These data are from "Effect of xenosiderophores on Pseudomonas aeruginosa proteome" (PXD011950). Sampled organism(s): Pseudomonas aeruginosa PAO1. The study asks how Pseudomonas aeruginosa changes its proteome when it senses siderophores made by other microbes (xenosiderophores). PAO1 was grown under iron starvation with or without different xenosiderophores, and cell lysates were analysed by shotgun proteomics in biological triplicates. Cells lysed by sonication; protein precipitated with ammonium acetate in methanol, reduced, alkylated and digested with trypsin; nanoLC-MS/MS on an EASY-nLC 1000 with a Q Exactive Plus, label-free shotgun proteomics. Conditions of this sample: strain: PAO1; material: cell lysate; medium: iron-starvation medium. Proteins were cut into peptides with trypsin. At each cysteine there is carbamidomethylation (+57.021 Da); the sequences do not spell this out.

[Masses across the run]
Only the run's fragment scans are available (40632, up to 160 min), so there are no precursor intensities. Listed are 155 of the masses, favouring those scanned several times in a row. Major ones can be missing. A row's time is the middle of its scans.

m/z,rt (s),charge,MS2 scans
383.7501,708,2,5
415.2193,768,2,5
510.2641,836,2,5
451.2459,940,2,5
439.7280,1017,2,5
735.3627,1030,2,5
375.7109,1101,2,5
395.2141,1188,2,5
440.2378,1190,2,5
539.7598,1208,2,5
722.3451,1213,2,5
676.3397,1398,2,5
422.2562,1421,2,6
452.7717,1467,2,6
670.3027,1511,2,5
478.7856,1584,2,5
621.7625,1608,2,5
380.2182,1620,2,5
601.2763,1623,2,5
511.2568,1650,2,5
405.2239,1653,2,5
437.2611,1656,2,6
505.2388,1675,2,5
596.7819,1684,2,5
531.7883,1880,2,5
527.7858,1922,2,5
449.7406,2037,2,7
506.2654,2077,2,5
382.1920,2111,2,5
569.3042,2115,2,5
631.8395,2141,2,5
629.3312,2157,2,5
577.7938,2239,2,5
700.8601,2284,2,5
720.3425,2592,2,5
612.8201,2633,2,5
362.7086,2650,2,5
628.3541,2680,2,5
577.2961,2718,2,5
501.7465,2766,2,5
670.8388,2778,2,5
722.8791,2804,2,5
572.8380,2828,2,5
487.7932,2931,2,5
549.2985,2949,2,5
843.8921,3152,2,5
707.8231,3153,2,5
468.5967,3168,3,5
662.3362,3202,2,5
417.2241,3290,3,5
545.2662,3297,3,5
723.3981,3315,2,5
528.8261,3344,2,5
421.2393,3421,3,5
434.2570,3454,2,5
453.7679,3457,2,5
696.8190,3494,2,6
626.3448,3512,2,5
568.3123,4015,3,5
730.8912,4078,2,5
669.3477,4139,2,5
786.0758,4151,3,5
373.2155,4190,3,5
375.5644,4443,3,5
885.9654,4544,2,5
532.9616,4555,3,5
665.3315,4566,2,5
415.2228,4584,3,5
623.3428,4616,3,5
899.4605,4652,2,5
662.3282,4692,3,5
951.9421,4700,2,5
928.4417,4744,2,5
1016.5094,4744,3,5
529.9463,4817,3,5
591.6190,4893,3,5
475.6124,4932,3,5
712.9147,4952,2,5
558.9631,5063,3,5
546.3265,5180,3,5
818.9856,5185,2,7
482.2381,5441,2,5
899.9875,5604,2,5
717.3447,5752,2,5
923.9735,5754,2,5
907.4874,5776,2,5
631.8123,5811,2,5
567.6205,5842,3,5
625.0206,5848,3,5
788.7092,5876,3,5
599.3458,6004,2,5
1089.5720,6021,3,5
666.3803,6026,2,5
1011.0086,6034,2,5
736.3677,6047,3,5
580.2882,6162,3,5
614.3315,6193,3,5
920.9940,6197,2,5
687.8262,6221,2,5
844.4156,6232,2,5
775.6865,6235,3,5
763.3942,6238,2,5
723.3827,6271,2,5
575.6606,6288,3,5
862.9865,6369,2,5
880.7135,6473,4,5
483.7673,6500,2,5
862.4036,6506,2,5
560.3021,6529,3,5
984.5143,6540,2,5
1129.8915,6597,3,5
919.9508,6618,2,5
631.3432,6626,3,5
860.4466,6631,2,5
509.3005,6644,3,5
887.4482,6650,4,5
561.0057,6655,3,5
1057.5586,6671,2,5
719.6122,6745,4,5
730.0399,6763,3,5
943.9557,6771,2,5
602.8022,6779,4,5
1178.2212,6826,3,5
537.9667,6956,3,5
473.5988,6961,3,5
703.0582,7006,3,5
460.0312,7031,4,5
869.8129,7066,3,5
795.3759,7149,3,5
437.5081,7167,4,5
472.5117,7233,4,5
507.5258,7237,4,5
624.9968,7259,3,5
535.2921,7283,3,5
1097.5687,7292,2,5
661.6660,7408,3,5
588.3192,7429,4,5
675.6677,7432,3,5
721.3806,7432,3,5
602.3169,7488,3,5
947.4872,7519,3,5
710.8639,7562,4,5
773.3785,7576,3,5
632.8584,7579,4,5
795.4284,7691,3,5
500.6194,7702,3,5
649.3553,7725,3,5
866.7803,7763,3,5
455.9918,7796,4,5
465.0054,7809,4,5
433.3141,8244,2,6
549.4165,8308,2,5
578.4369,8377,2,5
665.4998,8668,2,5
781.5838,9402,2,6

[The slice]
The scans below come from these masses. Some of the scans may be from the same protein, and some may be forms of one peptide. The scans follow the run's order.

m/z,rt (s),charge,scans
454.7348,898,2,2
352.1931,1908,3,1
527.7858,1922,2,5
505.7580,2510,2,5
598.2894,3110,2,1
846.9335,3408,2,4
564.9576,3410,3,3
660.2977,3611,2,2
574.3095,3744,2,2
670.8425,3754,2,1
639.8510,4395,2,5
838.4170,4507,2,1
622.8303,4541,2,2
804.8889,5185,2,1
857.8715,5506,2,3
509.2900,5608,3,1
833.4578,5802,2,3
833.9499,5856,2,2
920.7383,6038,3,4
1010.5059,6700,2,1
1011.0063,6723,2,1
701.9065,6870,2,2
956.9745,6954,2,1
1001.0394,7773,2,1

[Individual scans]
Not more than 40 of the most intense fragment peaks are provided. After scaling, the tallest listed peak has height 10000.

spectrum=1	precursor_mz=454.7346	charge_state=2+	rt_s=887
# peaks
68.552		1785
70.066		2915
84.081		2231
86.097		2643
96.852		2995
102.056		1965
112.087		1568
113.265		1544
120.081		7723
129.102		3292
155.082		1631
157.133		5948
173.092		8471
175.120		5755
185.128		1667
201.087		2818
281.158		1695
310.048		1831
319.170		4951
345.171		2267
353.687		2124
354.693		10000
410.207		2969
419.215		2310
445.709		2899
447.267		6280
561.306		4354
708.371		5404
Matched peaks: immonium K-NH3 = 84.081 | immonium E = 102.056 | immonium R-NH3 = 112.087 | immonium F = 120.081 | a2 = 173.092 | y1 = 175.120 | b2 = 201.087 | y5++ = 281.158 | y3 = 319.170 | y6++ = 354.693 | y7-H2O++ = 410.207 | y7++ = 419.215 | y4 = 447.267 | y5 = 561.306 | y6 = 708.371
Putative IDs:
* AEFNKSGR, probability 99%
From: Elongation factor P (efp, Q9HZZ2)

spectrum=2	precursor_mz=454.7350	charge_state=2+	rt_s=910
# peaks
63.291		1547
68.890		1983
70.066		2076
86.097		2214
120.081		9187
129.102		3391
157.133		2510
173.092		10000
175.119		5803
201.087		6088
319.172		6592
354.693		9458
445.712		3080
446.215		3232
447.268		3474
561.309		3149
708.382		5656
The same precursor as scan 1 and at about the same time. The peaks in common include scan 1's b2, y1, y3, y4, y5, y6 and y6++.
Matched peaks: immonium F = 120.081 | a2 = 173.092 | y1 = 175.119 | b2 = 201.087 | y3 = 319.172 | y6++ = 354.693 | p-NH3++ = 446.215 | y4 = 447.268 | y5 = 561.309 | y6 = 708.382
Putative IDs:
* AEFNKSGR, probability 99%
From: Elongation factor P (efp, Q9HZZ2)

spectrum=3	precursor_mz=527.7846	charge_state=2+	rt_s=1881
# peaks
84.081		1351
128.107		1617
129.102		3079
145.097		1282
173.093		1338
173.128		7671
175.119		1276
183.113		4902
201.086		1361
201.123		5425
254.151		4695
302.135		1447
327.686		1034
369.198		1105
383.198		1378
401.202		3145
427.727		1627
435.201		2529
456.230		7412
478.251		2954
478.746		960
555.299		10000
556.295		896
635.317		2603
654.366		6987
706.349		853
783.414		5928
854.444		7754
Matched peaks: internal-TA-CO = 145.097 | internal-TA = 173.093 | a2 = 173.128 | y1 = 175.119 | b2-H2O = 183.113 | internal-AE = 201.086 | b2 = 201.123 | b3-H2O = 254.151 | internal-TAE = 302.135 | y6++ = 327.686 | y3 = 369.198 | b4 = 401.202 | y8++ = 427.727 | y4 = 456.230 | y9++ = 478.251 | y5 = 555.299 | y6 = 654.366 | y7 = 783.414 | y8 = 854.444
Putative IDs:
* VTAEVVSHGR, probability 99%
From: Large ribosomal subunit protein bL21 (rplU, Q9HVL6)

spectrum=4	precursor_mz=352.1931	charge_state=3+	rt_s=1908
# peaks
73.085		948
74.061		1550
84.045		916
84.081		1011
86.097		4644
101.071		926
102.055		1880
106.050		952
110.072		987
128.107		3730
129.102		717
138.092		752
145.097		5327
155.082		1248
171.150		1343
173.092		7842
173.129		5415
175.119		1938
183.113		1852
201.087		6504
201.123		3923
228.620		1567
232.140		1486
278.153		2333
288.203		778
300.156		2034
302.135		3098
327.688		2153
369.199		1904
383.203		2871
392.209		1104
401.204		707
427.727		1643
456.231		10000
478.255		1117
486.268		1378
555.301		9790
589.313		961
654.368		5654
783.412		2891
The same neutral mass as scan 3, in a different charge state and at about the same time. Shared peaks include scan 3's y3, y4, y5, y6, y6++, y7, y8++ and y9++.
Matched peaks: immonium T = 74.061 | immonium E-H2O = 84.045 | immonium E = 102.055 | immonium H = 110.072 | internal-TA-CO = 145.097 | internal-TA-H2O = 155.082 | internal-TA = 173.092 | a2 = 173.129 | y1 = 175.119 | b2-H2O = 183.113 | internal-AE = 201.087 | b2 = 201.123 | y4++ = 228.620 | y2 = 232.140 | y5++ = 278.153 | internal-AEV = 300.156 | internal-TAE = 302.135 | y6++ = 327.688 | y3 = 369.199 | y7-H2O++ = 383.203 | y7++ = 392.209 | b4 = 401.204 | y8++ = 427.727 | y4 = 456.231 | y9++ = 478.255 | y5 = 555.301 | y6 = 654.368 | y7 = 783.412
Putative IDs:
* VTAEVVSHGR, probability 99%
From: Large ribosomal subunit protein bL21 (rplU, Q9HVL6)

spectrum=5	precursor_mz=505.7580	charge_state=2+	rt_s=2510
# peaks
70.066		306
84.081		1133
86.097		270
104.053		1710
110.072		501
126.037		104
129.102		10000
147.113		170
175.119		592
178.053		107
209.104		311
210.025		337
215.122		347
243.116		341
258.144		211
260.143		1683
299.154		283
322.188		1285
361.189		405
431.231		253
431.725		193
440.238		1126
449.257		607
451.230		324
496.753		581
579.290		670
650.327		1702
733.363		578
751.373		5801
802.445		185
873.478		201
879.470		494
Matched peaks: immonium K-NH3 = 84.081 | immonium M = 104.053 | y1 = 175.119 | b2-NH3 = 243.116 | b2 = 260.143 | y2 = 322.188 | b3 = 361.189 | y7-H2O++ = 431.231 | y7-NH3++ = 431.725 | y7++ = 440.238 | y3 = 451.230 | p-H2O++ = 496.753 | y4 = 579.290 | y5 = 650.327 | y6-H2O = 733.363 | y6 = 751.373 | y7 = 879.470
Putative IDs:
* MKTAQEFR, probability 99%
From: Elongation factor P (efp, Q9HZZ2)

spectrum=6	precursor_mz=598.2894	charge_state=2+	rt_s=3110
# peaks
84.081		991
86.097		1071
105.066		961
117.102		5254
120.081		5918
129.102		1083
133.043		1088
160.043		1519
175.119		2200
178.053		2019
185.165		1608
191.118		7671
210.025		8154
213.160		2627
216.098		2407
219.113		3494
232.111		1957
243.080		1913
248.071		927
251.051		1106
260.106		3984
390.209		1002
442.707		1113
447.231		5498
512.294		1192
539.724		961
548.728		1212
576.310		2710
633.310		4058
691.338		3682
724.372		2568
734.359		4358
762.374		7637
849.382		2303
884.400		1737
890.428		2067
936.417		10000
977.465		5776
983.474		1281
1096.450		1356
Matched peaks: immonium L/I = 86.097 | immonium F = 120.081 | y1 = 175.119 | a2 = 191.118 | b2 = 219.113 | y5 = 576.310 | y6 = 691.338 | y7 = 762.374 | y8 = 890.428 | y9 = 977.465
Putative IDs:
* AFSQADNSLSR, probability 99%
From: histidine kinase (gacS, G3XD98)
Apparently also in the isolation window: VCSDTWGGSAR, charge 2, m/z 598.26; its peaks: b2 = 260.106 | y4 = 390.209 | y5 = 447.231 | y6 = 633.310 | y7 = 734.359 | y8 = 849.382 | y9 = 936.417 | y10 = 1096.450

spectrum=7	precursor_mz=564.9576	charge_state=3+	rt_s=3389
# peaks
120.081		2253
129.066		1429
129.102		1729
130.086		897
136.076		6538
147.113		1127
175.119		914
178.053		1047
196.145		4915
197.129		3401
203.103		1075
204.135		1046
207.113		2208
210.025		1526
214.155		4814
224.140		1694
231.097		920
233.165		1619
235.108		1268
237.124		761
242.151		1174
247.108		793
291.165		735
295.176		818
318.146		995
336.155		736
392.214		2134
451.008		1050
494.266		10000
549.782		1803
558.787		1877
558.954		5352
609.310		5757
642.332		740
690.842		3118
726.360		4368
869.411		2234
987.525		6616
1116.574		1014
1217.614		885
Matched peaks: y1-H2O = 129.102 | y1-NH3 = 130.086 | immonium Y = 136.076 | y1 = 147.113 | internal-TE-CO = 203.103 | y2 = 204.135 | internal-AY-CO = 207.113 | a2 = 214.155 | b2-H2O = 224.140 | internal-TE = 231.097 | internal-AY = 235.108 | b2 = 242.151 | y3 = 291.165 | b3-H2O = 295.176 | internal-AYT-H2O = 318.146 | internal-AYT = 336.155 | y4 = 392.214 | y10++ = 494.266 | y11-H2O++ = 549.782 | y11++ = 558.787 | p-H2O+++ = 558.954 | y12++ = 609.310 | y13++ = 690.842 | y14++ = 726.360 | y10 = 987.525 | y11 = 1116.574 | y12 = 1217.614
Putative IDs:
* QIAYTEPAVRGDTSGK, probability 99%
From: Elongation factor P (efp, Q9HZZ2)

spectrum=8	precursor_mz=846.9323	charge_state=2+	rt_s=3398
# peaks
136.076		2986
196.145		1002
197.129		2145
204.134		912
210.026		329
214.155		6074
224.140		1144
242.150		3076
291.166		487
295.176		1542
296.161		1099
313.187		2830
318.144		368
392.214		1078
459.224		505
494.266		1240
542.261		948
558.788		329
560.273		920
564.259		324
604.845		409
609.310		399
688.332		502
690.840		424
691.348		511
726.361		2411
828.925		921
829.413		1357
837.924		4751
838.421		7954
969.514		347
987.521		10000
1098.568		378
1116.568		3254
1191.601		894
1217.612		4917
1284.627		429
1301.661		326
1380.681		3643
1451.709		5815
The same neutral mass as scan 7, in a different charge state and at about the same time. Shared peaks include scan 7's y10, y10++, y11, y11++, y12, y12++, y13++ and y14++.
Matched peaks: immonium Y = 136.076 | y2 = 204.134 | a2 = 214.155 | b2-H2O = 224.140 | b2 = 242.150 | y3 = 291.166 | b3-H2O = 295.176 | b3-NH3 = 296.161 | b3 = 313.187 | y4 = 392.214 | b4-NH3 = 459.224 | y10++ = 494.266 | y11++ = 558.788 | b5-NH3 = 560.273 | y6 = 564.259 | y12++ = 609.310 | b6-H2O = 688.332 | y13++ = 690.840 | y13++ isotope = 691.348 | y14++ = 726.361 | p-H2O++ = 837.924 | p-NH3++ = 838.421 | y10-H2O = 969.514 | y10 = 987.521 | y11 = 1116.568 | y12 = 1217.612 | b12-NH3 = 1284.627 | b12 = 1301.661 | y13 = 1380.681 | y14 = 1451.709
Putative IDs:
* QIAYTEPAVRGDTSGK, probability 99%
From: Elongation factor P (efp, Q9HZZ2)

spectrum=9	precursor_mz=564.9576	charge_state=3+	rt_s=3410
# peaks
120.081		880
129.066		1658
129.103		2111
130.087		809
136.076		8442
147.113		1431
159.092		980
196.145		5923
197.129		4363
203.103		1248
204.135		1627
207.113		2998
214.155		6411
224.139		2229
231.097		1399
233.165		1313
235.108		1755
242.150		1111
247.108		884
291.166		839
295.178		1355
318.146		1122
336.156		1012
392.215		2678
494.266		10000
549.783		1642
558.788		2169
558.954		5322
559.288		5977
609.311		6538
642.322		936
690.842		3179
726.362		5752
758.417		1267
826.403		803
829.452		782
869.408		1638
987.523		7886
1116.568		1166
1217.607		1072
Same precursor as scan 7 and at about the same time. Shared peaks include scan 7's y10, y10++, y11, y11++, y12, y12++, y13++ and y14++.
Matched peaks: y1-H2O = 129.103 | y1-NH3 = 130.087 | immonium Y = 136.076 | y1 = 147.113 | internal-TE-CO = 203.103 | y2 = 204.135 | internal-AY-CO = 207.113 | a2 = 214.155 | b2-H2O = 224.139 | internal-TE = 231.097 | internal-AY = 235.108 | b2 = 242.150 | y3 = 291.166 | b3-H2O = 295.178 | internal-AYT-H2O = 318.146 | internal-AYT = 336.156 | y4 = 392.215 | y10++ = 494.266 | y11-H2O++ = 549.783 | y11++ = 558.788 | p-H2O+++ = 558.954 | p-H2O+++ isotope = 559.288 | y12++ = 609.311 | b12-H2O++ = 642.322 | y13++ = 690.842 | y14++ = 726.362 | y10 = 987.523 | y11 = 1116.568 | y12 = 1217.607
Putative IDs:
* QIAYTEPAVRGDTSGK, probability 99%
From: Elongation factor P (efp, Q9HZZ2)

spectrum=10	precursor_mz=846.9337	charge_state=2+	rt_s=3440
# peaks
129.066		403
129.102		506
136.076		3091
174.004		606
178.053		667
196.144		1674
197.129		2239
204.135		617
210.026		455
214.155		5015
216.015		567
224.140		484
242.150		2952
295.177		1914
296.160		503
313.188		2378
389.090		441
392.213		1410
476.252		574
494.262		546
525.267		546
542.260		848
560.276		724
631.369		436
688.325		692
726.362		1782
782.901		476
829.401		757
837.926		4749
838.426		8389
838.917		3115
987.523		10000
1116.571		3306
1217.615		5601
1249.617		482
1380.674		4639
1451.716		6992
Same neutral mass as scan 7, at another charge. Shared peaks include scan 7's b2, y2, y4, y10, y10++, y11, y12 and y14++.
Matched peaks: y1-H2O = 129.102 | immonium Y = 136.076 | y2 = 204.135 | a2 = 214.155 | b2-H2O = 224.140 | b2 = 242.150 | b3-H2O = 295.177 | b3-NH3 = 296.160 | b3 = 313.188 | y4 = 392.213 | b4 = 476.252 | y10++ = 494.262 | b5-NH3 = 560.276 | b6-H2O = 688.325 | y14++ = 726.362 | y15++ = 782.901 | p-H2O++ = 837.926 | p-NH3++ = 838.426 | y10 = 987.523 | y11 = 1116.571 | y12 = 1217.615 | y13 = 1380.674 | y14 = 1451.716
Putative IDs:
* QIAYTEPAVRGDTSGK, probability 99%
From: Elongation factor P (efp, Q9HZZ2)

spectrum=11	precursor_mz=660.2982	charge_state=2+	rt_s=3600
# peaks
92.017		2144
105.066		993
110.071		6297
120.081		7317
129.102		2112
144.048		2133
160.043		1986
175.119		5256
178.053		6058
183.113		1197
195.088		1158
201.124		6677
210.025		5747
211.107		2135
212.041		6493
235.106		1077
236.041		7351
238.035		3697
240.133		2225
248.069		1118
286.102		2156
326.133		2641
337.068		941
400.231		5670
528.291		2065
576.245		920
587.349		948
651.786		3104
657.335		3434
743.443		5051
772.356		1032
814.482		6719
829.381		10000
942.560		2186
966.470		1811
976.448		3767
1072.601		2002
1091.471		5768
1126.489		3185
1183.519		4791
Matched peaks: immonium F = 120.081 | y1 = 175.119 | a2 = 201.124 | b2-H2O = 211.107 | b3-H2O = 326.133 | y3 = 400.231 | y4 = 528.291 | p-NH3++ = 651.786 | y5 = 657.335 | y6 = 772.356 | y7 = 829.381 | y8 = 976.448 | y9 = 1091.471
Putative IDs:
* EVDFGDEQPQR, probability 99%
From: Immune protein Tsi7 (tsi7, Q9I732)

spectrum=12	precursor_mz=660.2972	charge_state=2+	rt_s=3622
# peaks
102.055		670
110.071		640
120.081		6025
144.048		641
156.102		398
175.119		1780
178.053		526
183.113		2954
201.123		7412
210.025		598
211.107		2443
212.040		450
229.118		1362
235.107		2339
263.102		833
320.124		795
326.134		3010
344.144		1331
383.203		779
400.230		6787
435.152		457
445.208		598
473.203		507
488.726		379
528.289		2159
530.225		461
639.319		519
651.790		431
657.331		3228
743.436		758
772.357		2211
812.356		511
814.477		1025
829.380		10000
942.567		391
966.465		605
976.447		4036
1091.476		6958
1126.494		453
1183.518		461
Same precursor as scan 11 and at about the same time. Shared peaks include scan 11's y1, y3, y4, y5, y6, y7, y8 and y9.
Matched peaks: a1 = 102.055 | immonium F = 120.081 | y1 = 175.119 | a2 = 201.123 | b2-H2O = 211.107 | b2 = 229.118 | internal-DF-CO = 235.107 | internal-DF = 263.102 | internal-DFG = 320.124 | b3-H2O = 326.134 | b3 = 344.144 | y3-NH3 = 383.203 | y3 = 400.230 | internal-DFGD = 435.152 | b4-H2O = 473.203 | y8++ = 488.726 | y4 = 528.289 | b5-H2O = 530.225 | y5-H2O = 639.319 | y5 = 657.331 | y6 = 772.357 | y7-NH3 = 812.356 | y7 = 829.380 | y8 = 976.447 | y9 = 1091.476
Putative IDs:
* EVDFGDEQPQR, probability 99%
From: Immune protein Tsi7 (tsi7, Q9I732)

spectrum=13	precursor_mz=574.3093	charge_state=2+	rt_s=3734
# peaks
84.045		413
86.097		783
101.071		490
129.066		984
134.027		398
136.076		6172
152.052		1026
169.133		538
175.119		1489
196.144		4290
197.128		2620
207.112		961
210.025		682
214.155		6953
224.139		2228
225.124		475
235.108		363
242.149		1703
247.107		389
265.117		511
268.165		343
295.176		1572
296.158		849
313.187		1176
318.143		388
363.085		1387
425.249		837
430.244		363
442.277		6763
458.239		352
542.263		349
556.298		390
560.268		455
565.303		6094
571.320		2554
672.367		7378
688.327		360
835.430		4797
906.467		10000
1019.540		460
Relative to scan 8, this peptide measures about 545.25 Da lighter. Shared peaks include scan 8's b2 and b3. Moved by the same mass: that scan's y10 to 442.277 (y4 here), y11 to 571.320 (y5 here), y12 to 672.367 (y6 here), y13 to 835.430 (y7 here), y14 to 906.467 (y8 here).
Matched peaks: immonium E-H2O = 84.045 | immonium L/I = 86.097 | a1 = 101.071 | immonium Y = 136.076 | y1 = 175.119 | internal-AY-CO = 207.112 | a2 = 214.155 | b2-H2O = 224.139 | b2-NH3 = 225.124 | internal-AY = 235.108 | b2 = 242.149 | internal-YT-H2O = 247.107 | internal-YT = 265.117 | internal-PAV = 268.165 | b3-H2O = 295.176 | b3-NH3 = 296.158 | b3 = 313.187 | y4-NH3 = 425.249 | y4 = 442.277 | b4-H2O = 458.239 | b5-NH3 = 560.268 | p-H2O++ = 565.303 | y5 = 571.320 | y6 = 672.367 | b6-H2O = 688.327 | y7 = 835.430 | y8 = 906.467
Putative IDs:
* QIAYTEPAVR, probability 99%
From: Elongation factor P (efp, Q9HZZ2)

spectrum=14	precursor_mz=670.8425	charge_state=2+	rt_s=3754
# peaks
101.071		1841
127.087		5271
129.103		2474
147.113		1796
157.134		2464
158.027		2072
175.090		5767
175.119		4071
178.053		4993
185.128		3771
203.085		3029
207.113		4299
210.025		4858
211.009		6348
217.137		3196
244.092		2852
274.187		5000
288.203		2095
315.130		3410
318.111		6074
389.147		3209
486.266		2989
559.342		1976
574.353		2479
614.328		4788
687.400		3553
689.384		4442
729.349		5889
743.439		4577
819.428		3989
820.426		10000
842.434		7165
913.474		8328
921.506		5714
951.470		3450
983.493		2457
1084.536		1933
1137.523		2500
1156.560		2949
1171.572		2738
Matched peaks: immonium Q = 101.071 | a2 = 157.134 | y1 = 175.119 | b2 = 185.128 | y2 = 274.187 | internal-ANE = 315.130 | y4 = 486.266 | y5 = 614.328 | y6 = 729.349 | y7 = 842.434 | y8 = 913.474 | y10 = 1156.560
Putative IDs:
* IANEALDQPDVR, probability 99%
From: histidine kinase (gacS, G3XD98)

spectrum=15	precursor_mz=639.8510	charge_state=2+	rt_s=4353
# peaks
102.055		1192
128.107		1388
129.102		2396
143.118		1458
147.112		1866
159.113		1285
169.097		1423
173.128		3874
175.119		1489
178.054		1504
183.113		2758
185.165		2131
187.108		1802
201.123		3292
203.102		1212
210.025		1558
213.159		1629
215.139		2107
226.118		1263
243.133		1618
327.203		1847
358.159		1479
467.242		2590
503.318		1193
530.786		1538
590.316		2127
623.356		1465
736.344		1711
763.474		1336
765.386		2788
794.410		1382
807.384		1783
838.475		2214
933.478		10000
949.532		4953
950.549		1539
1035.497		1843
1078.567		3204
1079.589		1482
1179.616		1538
Matched peaks: immonium E = 102.055 | y1-H2O = 129.102 | y1 = 147.112 | a2 = 173.128 | b2-H2O = 183.113 | b2 = 201.123 | y4 = 503.318 | y9-H2O++ = 530.786 | y10++ = 590.316 | y6 = 763.474 | y8 = 949.532 | y9 = 1078.567 | y10 = 1179.616
Putative IDs:
* VTEGEFLKVEK, probability 99%
From: Large ribosomal subunit protein bL21 (rplU, Q9HVL6)

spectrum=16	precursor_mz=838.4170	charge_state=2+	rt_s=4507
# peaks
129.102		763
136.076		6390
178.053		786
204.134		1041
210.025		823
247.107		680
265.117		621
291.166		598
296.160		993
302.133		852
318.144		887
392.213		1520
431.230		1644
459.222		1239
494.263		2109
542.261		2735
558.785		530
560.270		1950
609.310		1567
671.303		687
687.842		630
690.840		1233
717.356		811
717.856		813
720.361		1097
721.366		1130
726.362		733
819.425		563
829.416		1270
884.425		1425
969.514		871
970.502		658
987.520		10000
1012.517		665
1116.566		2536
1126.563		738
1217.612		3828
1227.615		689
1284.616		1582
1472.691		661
Relative to scan 8, the neutral mass is about 17.03 Da lighter. The peaks in common include scan 8's y10, y10++, y11, y11++, y12, y12++, y13++ and y14++. Moved by the same mass: scan 8's b3 to 296.160, b12 to 1284.616.
Matched peaks: y1-H2O = 129.102 | immonium Y = 136.076 | y2 = 204.134 | internal-YT-H2O = 247.107 | internal-YT = 265.117 | y3 = 291.166 | b3 = 296.160 | y4 = 392.213 | a4 = 431.230 | b4 = 459.222 | y10++ = 494.263 | b5-H2O = 542.261 | y11++ = 558.785 | b5 = 560.270 | y12++ = 609.310 | b6-H2O = 671.303 | y13++ = 690.840 | y14-H2O++ = 717.356 | y14-H2O++ isotope = 717.856 | y7 = 720.361 | y14++ = 726.362 | y8 = 819.425 | p-H2O++ = 829.416 | y10-H2O = 969.514 | y10-NH3 = 970.502 | y10 = 987.520 | y11 = 1116.566 | y12 = 1217.612 | b12 = 1284.616 | b14 = 1472.691
Putative IDs:
* [Gln->pyro-Glu]-QIAYTEPAVRGDTSGK, probability 99%
From: Elongation factor P (efp, Q9HZZ2)
Apparently also in the isolation window: SVDFTNKYYNTPAR, charge 2, m/z 838.41; its peaks: b3 = 302.133 | y6 = 721.366 | y7 = 884.425 | y8 = 1012.517 | y9 = 1126.563 | y10 = 1227.615

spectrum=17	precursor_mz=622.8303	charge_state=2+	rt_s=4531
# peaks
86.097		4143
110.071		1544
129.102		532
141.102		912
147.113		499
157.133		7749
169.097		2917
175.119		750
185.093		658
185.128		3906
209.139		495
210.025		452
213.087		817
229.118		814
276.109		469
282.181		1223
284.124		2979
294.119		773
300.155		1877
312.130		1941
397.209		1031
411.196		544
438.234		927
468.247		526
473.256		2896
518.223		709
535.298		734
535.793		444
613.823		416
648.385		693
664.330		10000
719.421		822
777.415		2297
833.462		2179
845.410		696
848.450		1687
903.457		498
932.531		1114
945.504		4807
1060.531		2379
Matched peaks: immonium L/I = 86.097 | immonium H = 110.071 | y1 = 175.119 | b3-H2O = 294.119 | b3 = 312.130 | b4 = 411.196 | y10++ = 535.298 | p-NH3++ = 613.823 | y6 = 648.385 | y7 = 719.421 | y8 = 833.462 | y9 = 932.531
Putative IDs:
* SSHVNAGGFVLR as its M+1 isotope, probability 90%
From: Glutaminase-asparaginase (ansB, Q9I407)

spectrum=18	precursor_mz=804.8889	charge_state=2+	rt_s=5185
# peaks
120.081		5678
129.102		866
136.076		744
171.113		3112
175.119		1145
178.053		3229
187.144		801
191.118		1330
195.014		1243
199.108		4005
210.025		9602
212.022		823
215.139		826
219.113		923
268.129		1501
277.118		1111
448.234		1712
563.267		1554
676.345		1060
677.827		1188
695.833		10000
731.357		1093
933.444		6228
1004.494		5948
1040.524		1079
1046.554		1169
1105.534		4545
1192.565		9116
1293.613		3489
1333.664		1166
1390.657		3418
Matched peaks: immonium F = 120.081 | internal-PT-CO = 171.113 | y1 = 175.119 | a2 = 191.118 | internal-PT = 199.108 | b2 = 219.113 | y4 = 448.234 | y5 = 563.267 | y6 = 676.345 | y13++ = 695.833 | y14++ = 731.357 | y9 = 1004.494 | y10 = 1105.534 | y11 = 1192.565 | y12 = 1293.613 | y13 = 1390.657
Putative IDs:
* FAPTSTAEQLDMAAR, probability 99%
From: Guanine deaminase (PA1521, Q9I3J2)

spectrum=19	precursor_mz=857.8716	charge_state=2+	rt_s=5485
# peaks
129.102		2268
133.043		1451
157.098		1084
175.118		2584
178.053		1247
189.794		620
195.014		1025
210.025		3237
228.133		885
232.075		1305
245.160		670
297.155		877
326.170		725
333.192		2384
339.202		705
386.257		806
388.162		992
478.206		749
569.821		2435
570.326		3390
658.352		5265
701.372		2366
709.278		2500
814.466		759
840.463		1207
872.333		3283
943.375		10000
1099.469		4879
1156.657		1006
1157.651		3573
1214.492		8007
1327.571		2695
Matched peaks: a2 = 129.102 | immonium C(cam) = 133.043 | b2 = 157.098 | y1 = 175.118 | b3 = 228.133 | internal-AC = 232.075 | b4 = 388.162 | y4 = 478.206 | y6 = 709.278 | y7 = 872.333 | y8 = 943.375 | y10 = 1099.469 | y11 = 1214.492 | y12 = 1327.571
Putative IDs:
* GVACIDGVAYACGMDR, probability 99%
From: Immune protein Tsi7 (tsi7, Q9I732)

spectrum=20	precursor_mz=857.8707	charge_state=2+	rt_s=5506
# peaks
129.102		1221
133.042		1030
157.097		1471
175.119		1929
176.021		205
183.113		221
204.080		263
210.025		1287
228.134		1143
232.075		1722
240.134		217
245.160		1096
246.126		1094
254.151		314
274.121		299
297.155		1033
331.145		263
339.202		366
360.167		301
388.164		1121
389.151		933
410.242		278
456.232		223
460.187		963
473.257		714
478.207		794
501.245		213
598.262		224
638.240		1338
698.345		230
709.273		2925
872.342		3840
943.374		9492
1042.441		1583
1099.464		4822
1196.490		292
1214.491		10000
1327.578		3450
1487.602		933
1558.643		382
The same precursor as scan 19 and at about the same time. The peaks in common include scan 19's y1, y4, y6, y7, y8, y10, y11 and y12.
Matched peaks: a2 = 129.102 | immonium C(cam) = 133.042 | b2 = 157.097 | y1 = 175.119 | internal-AC-CO = 204.080 | b3 = 228.134 | internal-AC = 232.075 | internal-CI-CO = 246.126 | internal-CI = 274.121 | internal-VAC = 331.145 | a4 = 360.167 | b4 = 388.164 | internal-CID = 389.151 | internal-ACID = 460.187 | a5 = 473.257 | y4 = 478.207 | b5 = 501.245 | b6-H2O = 598.262 | y5 = 638.240 | y6 = 709.273 | y7 = 872.342 | y8 = 943.374 | y9 = 1042.441 | y10 = 1099.464 | y11-H2O = 1196.490 | y11 = 1214.491 | y12 = 1327.578 | y13 = 1487.602 | y14 = 1558.643
Putative IDs:
* GVACIDGVAYACGMDR, probability 99%
From: Immune protein Tsi7 (tsi7, Q9I732)

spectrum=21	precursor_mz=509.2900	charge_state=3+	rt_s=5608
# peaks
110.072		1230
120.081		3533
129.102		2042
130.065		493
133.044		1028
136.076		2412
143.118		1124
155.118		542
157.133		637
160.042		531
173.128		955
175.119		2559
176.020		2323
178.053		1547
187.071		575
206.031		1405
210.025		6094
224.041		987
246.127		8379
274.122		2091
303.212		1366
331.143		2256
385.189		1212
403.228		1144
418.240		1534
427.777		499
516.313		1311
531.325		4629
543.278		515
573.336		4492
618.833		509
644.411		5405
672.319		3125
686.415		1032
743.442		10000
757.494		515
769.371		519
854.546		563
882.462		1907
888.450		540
Matched peaks: y1-H2O = 129.102 | b2 = 187.071 | y2 = 303.212 | b7++ = 385.189 | y3 = 418.240 | y7++ = 427.777 | y4 = 531.325 | b5 = 543.278 | y5 = 644.411 | b6 = 672.319 | y6 = 757.494 | b7 = 769.371 | y7 = 854.546 | b8 = 882.462
Putative IDs:
* ADDKLEPIILDRK, probability 99%
From: Elongation factor P (efp, Q9HZZ2)

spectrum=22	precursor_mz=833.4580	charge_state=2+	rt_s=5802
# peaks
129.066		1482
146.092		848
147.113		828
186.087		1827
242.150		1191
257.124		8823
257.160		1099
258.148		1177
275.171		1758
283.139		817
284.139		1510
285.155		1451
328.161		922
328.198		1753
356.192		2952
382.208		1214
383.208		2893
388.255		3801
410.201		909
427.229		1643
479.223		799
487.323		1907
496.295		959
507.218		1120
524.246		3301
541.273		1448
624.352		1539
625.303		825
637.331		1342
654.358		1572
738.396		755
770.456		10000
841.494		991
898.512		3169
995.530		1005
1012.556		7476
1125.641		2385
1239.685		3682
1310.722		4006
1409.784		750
Matched peaks: b2 = 129.066 | y1 = 147.113 | internal-GQ = 186.087 | internal-IQ = 242.150 | b3 = 257.124 | y2-H2O = 257.160 | y2-NH3 = 258.148 | y2 = 275.171 | internal-PW = 284.139 | internal-GQV = 285.155 | a4 = 328.198 | b4 = 356.192 | internal-PWV = 383.208 | y3 = 388.255 | b5-NH3 = 410.201 | b5 = 427.229 | y4 = 487.323 | internal-PWVI = 496.295 | b6-NH3 = 524.246 | b6 = 541.273 | internal-PWVIQ = 624.352 | b7-NH3 = 637.331 | b7 = 654.358 | y6 = 770.456 | y7 = 841.494 | y8 = 898.512 | y9-NH3 = 995.530 | y9 = 1012.556 | y10 = 1125.641 | y11 = 1239.685 | y12 = 1310.722 | y13 = 1409.784
Putative IDs:
* AGQVANINGAPWVIQK, probability 99%
From: Elongation factor P (efp, Q9HZZ2)

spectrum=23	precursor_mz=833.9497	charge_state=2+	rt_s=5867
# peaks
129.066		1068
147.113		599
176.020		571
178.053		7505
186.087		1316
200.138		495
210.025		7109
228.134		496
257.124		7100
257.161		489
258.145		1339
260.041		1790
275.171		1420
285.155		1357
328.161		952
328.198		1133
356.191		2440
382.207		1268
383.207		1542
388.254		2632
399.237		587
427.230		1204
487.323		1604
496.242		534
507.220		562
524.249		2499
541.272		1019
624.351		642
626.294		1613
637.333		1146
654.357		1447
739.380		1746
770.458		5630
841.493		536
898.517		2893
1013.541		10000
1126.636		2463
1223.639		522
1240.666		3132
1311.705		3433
Relative to scan 22, the neutral mass is about 0.98 Da heavier. Shared peaks include that scan's b7, y1, y2, y3, y4, y6, y7 and y8. Shifted by that mass: that scan's y9 to 1013.541, y11 to 1240.666, y12 to 1311.705.
Matched peaks: b2 = 129.066 | y1 = 147.113 | internal-GQ = 186.087 | internal-QV-CO = 200.138 | internal-QV = 228.134 | b3 = 257.124 | y2-H2O = 257.161 | y2-NH3 = 258.145 | y2 = 275.171 | internal-GQV = 285.155 | a4 = 328.198 | b4 = 356.191 | internal-PWV = 383.207 | y3 = 388.254 | a5 = 399.237 | b5 = 427.230 | y4 = 487.323 | b6-NH3 = 524.249 | b6 = 541.272 | internal-PWVIQ = 624.351 | b7-NH3 = 637.333 | b7 = 654.357 | y6 = 770.458 | y7 = 841.493 | y8 = 898.517 | y9 = 1013.541 | y11-NH3 = 1223.639 | y11 = 1240.666 | y12 = 1311.705
Putative IDs:
* AGQVANIN[Deamidated]GAPWVIQK, probability 99%
From: Elongation factor P (efp, Q9HZZ2)

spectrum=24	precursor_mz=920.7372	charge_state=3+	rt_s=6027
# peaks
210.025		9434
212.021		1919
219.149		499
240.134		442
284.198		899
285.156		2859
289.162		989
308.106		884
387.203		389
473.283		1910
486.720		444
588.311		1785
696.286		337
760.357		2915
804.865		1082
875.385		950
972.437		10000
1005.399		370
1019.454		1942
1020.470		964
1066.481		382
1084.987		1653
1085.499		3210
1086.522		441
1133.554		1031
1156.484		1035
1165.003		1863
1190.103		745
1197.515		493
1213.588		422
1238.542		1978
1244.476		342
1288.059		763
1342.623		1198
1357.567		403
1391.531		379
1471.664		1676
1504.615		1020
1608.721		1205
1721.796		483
Matched peaks: b3 = 285.156 | y3 = 289.162 | internal-FC = 308.106 | y5 = 473.283 | y10++ = 486.720 | y6 = 588.311 | y8 = 760.357 | y15++ = 804.865 | y9 = 875.385 | y10 = 972.437 | y20++ = 1019.454 | y21++ = 1084.987 | y21++ isotope = 1085.499 | y22-NH3++ = 1156.484 | y22++ = 1165.003 | y12 = 1213.588 | y24++ = 1288.059 | y13 = 1342.623 | y14 = 1471.664 | y15 = 1608.721 | y16 = 1721.796
Putative IDs:
* GQVFCMGSGDIHEEQLPDGDDAIGGR, probability 99%
From: Immune protein Tsi7 (tsi7, Q9I732)

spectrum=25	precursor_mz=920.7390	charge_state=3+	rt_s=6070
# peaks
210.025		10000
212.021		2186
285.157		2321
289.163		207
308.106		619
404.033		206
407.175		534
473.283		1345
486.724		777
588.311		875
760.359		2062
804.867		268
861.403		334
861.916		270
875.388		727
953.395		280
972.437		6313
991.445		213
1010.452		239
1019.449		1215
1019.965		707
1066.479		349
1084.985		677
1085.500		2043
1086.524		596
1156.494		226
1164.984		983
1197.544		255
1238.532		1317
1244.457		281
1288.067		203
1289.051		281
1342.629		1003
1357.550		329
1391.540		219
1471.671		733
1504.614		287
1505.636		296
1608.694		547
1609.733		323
Same precursor as scan 24. Recurring here: scan 24's y9, y10, y10++, y13, y14, y15++, y21++ and y24++.
Matched peaks: b3 = 285.157 | y3 = 289.163 | internal-FC = 308.106 | internal-VFC = 407.175 | y5 = 473.283 | y10++ = 486.724 | y6 = 588.311 | y8 = 760.359 | y15++ = 804.867 | y16++ = 861.403 | y9 = 875.388 | y10 = 972.437 | y20-H2O++ = 1010.452 | y21++ = 1084.985 | y22-NH3++ = 1156.494 | y23++ = 1238.532 | y24++ = 1288.067 | y13 = 1342.629 | y14 = 1471.671
Putative IDs:
* GQVFCMGSGDIHEEQLPDGDDAIGGR, probability 99%
From: Immune protein Tsi7 (tsi7, Q9I732)

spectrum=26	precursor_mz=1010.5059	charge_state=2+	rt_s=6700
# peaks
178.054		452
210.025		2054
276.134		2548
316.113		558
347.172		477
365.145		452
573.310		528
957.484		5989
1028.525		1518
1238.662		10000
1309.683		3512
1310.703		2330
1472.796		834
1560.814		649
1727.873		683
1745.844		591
Matched peaks: b2 = 276.134 | b3 = 347.172 | internal-NSY = 365.145 | y5 = 573.310 | y8 = 957.484 | y9 = 1028.525 | y11 = 1238.662 | y12 = 1309.683
Putative IDs:
* FQANSYAPLAPTWGINNR, probability 90%
From: Probable glutamine synthetase (PA5522, Q9HT51)

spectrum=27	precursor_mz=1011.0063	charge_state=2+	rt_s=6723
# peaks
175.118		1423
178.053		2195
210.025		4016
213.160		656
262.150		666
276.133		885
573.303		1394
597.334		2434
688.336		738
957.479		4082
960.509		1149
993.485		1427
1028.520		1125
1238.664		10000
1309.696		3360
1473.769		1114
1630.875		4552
Matched peaks: y1 = 175.118 | b2 = 276.133 | y5 = 573.303 | y8 = 957.479 | y9 = 1028.520 | y11 = 1238.664 | y12 = 1309.696
Putative IDs:
* FQANSYAPLAPTWGINNR as its M+1 isotope, probability 90%
From: Probable glutamine synthetase (PA5522, Q9HT51)

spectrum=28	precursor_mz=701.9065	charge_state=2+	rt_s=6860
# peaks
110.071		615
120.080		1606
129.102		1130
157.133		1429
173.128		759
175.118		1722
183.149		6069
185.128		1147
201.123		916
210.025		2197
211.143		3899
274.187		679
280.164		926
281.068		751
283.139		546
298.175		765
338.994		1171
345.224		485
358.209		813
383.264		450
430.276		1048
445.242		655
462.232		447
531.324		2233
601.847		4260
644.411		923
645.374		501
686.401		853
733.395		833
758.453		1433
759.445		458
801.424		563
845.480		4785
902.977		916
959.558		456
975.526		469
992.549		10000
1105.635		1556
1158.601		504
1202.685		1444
Matched peaks: immonium F = 120.080 | a2 = 173.128 | y1 = 175.118 | internal-PI-CO = 183.149 | b2 = 201.123 | internal-PI = 211.143 | y2 = 274.187 | b3-H2O = 280.164 | b3 = 298.175 | internal-PIF = 358.209 | y4 = 430.276 | internal-SPIF = 445.242 | internal-IFSN = 462.232 | y5 = 531.324 | y11++ = 601.847 | y6 = 644.411 | y7 = 758.453 | y8 = 845.480 | y9-NH3 = 975.526 | y9 = 992.549 | y10 = 1105.635 | y11 = 1202.685
Putative IDs:
* LSPIFSNITGVVR, probability 99%
From: Immune protein Tsi7 (tsi7, Q9I732)

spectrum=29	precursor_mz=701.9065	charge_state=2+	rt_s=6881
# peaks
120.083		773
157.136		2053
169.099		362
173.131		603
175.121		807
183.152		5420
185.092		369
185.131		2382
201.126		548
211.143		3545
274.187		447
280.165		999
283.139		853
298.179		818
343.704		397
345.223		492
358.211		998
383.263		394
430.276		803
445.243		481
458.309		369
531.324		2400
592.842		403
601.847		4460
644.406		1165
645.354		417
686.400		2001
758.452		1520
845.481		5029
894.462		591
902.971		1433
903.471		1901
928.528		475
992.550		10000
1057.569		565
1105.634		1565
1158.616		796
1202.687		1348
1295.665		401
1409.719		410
The same precursor as scan 28 and at about the same time. Recurring here: scan 28's y5, y6, y7, y8, y9, y10, y11 and y11++.
Matched peaks: immonium F = 120.083 | a2 = 173.131 | y1 = 175.121 | internal-SP = 185.092 | b2 = 201.126 | internal-PI = 211.143 | y2 = 274.187 | b3-H2O = 280.165 | b3 = 298.179 | internal-PIF = 358.211 | y4 = 430.276 | internal-SPIF = 445.243 | y5 = 531.324 | y11-H2O++ = 592.842 | y11++ = 601.847 | y6 = 644.406 | b6 = 645.354 | y7 = 758.452 | y8 = 845.481 | y9 = 992.550 | y10 = 1105.634 | y11 = 1202.687
Putative IDs:
* LSPIFSNITGVVR, probability 99%
From: Immune protein Tsi7 (tsi7, Q9I732)
Apparently also in the isolation window: AIIPANINHTELEPMIIGR, charge 3, m/z 701.39; its peaks: y3 = 345.223 | y4 = 458.309 | y6 = 686.400 | y8 = 928.528 | y9 = 1057.569 | y10 = 1158.616 | y12 = 1409.719

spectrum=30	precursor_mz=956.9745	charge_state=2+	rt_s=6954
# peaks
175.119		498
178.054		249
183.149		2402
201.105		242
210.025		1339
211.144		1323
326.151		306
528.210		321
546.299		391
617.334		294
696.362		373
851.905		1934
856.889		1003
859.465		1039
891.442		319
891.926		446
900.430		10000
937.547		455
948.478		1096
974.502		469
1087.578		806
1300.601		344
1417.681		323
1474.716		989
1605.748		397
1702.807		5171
Matched peaks: y1 = 175.119 | a2 = 183.149 | b2 = 211.144 | internal-PPM = 326.151 | y5 = 546.299 | y6 = 617.334 | y16++ = 851.905 | y8 = 859.465 | y17-NH3++ = 891.926 | y17++ = 900.430 | y9 = 974.502 | y10 = 1087.578 | y13 = 1417.681 | y14 = 1474.716 | y15 = 1605.748 | y16 = 1702.807
Putative IDs:
* LPPMGSNELDELASGINR, probability 99%
From: histidine kinase (gacS, G3XD98)

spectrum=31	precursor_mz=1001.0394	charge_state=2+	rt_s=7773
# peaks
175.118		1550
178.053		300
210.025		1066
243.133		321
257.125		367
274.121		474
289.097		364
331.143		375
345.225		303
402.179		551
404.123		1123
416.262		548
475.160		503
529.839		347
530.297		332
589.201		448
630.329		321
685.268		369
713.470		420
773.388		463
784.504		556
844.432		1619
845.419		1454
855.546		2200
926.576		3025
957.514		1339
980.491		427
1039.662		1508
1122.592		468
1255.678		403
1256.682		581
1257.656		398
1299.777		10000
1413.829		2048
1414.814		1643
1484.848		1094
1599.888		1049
Matched peaks: y1 = 175.118 | b2 = 274.121 | internal-CGA = 289.097 | b3 = 331.143 | y3 = 345.225 | b4 = 402.179 | internal-CGAD = 404.123 | y4 = 416.262 | b7-NH3 = 685.268 | y7 = 713.470 | y8 = 784.504 | y9 = 855.546 | y10 = 926.576 | y11 = 1039.662 | y13 = 1299.777 | y14 = 1413.829 | y15 = 1484.848 | y16 = 1599.888
Putative IDs:
* ICGADANPYLAAAALLAAVR, probability 90%
From: Probable glutamine synthetase (PA5522, Q9HT51)

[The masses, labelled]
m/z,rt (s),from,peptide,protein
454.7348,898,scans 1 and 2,AEFNKSGR,efp
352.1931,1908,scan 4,VTAEVVSHGR,rplU
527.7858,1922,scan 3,VTAEVVSHGR,rplU
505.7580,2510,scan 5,MKTAQEFR,efp
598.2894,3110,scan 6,AFSQADNSLSR,gacS
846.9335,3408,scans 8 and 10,QIAYTEPAVRGDTSGK,efp
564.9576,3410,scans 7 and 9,QIAYTEPAVRGDTSGK,efp
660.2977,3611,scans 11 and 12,EVDFGDEQPQR,tsi7
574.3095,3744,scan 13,QIAYTEPAVR,efp
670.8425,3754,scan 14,IANEALDQPDVR,gacS
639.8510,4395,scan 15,VTEGEFLKVEK,rplU
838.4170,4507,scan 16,[Gln->pyro-Glu]-QIAYTEPAVRGDTSGK,efp
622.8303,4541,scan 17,SSHVNAGGFVLR as its M+1 isotope,ansB
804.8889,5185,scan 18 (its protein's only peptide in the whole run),FAPTSTAEQLDMAAR,Guanine deaminase (Q9I3J2) (rests on one peptide)
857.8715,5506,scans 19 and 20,GVACIDGVAYACGMDR,tsi7
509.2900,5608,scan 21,ADDKLEPIILDRK,efp
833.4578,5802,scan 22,AGQVANINGAPWVIQK,efp
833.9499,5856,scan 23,AGQVANIN[Deamidated]GAPWVIQK,efp
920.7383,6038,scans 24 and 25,GQVFCMGSGDIHEEQLPDGDDAIGGR,tsi7
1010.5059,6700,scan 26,FQANSYAPLAPTWGINNR,Probable glutamine synthetase (Q9HT51)
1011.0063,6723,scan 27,FQANSYAPLAPTWGINNR as its M+1 isotope,Probable glutamine synthetase (Q9HT51)
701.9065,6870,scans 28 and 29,LSPIFSNITGVVR,tsi7
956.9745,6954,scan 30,LPPMGSNELDELASGINR,gacS
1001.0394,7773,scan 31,ICGADANPYLAAAALLAAVR,Probable glutamine synthetase (Q9HT51)

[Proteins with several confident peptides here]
- Scans 1, 2, 5, 7, 8, 9, 10, 13, 16, 21, 22 and 23: 6 peptides of Elongation factor P (efp, Q9HZZ2). These scans cover residues 1-32, 56-68 and 133-148 of its 188 residues.
- Scans 3, 4 and 15: 2 peptides of Large ribosomal subunit protein bL21 (rplU, Q9HVL6). These scans cover residues 14-24 and 59-68 of its 103 residues.
- Scans 6, 14 and 30: 3 peptides of histidine kinase (gacS, G3XD98). These scans cover residues 72-83, 216-233 and 458-468 of its 925 residues.
- Scans 11, 12, 19, 20, 24, 25, 28 and 29: 4 peptides of Immune protein Tsi7 (tsi7, Q9I732). These scans cover residues 5-17, 83-108, 113-128 and 265-275 of its 306 residues.
- Scans 26, 27 and 31: 2 peptides of Probable glutamine synthetase (PA5522, Q9HT51). These scans cover residues 318-335 and 355-374 of its 455 residues.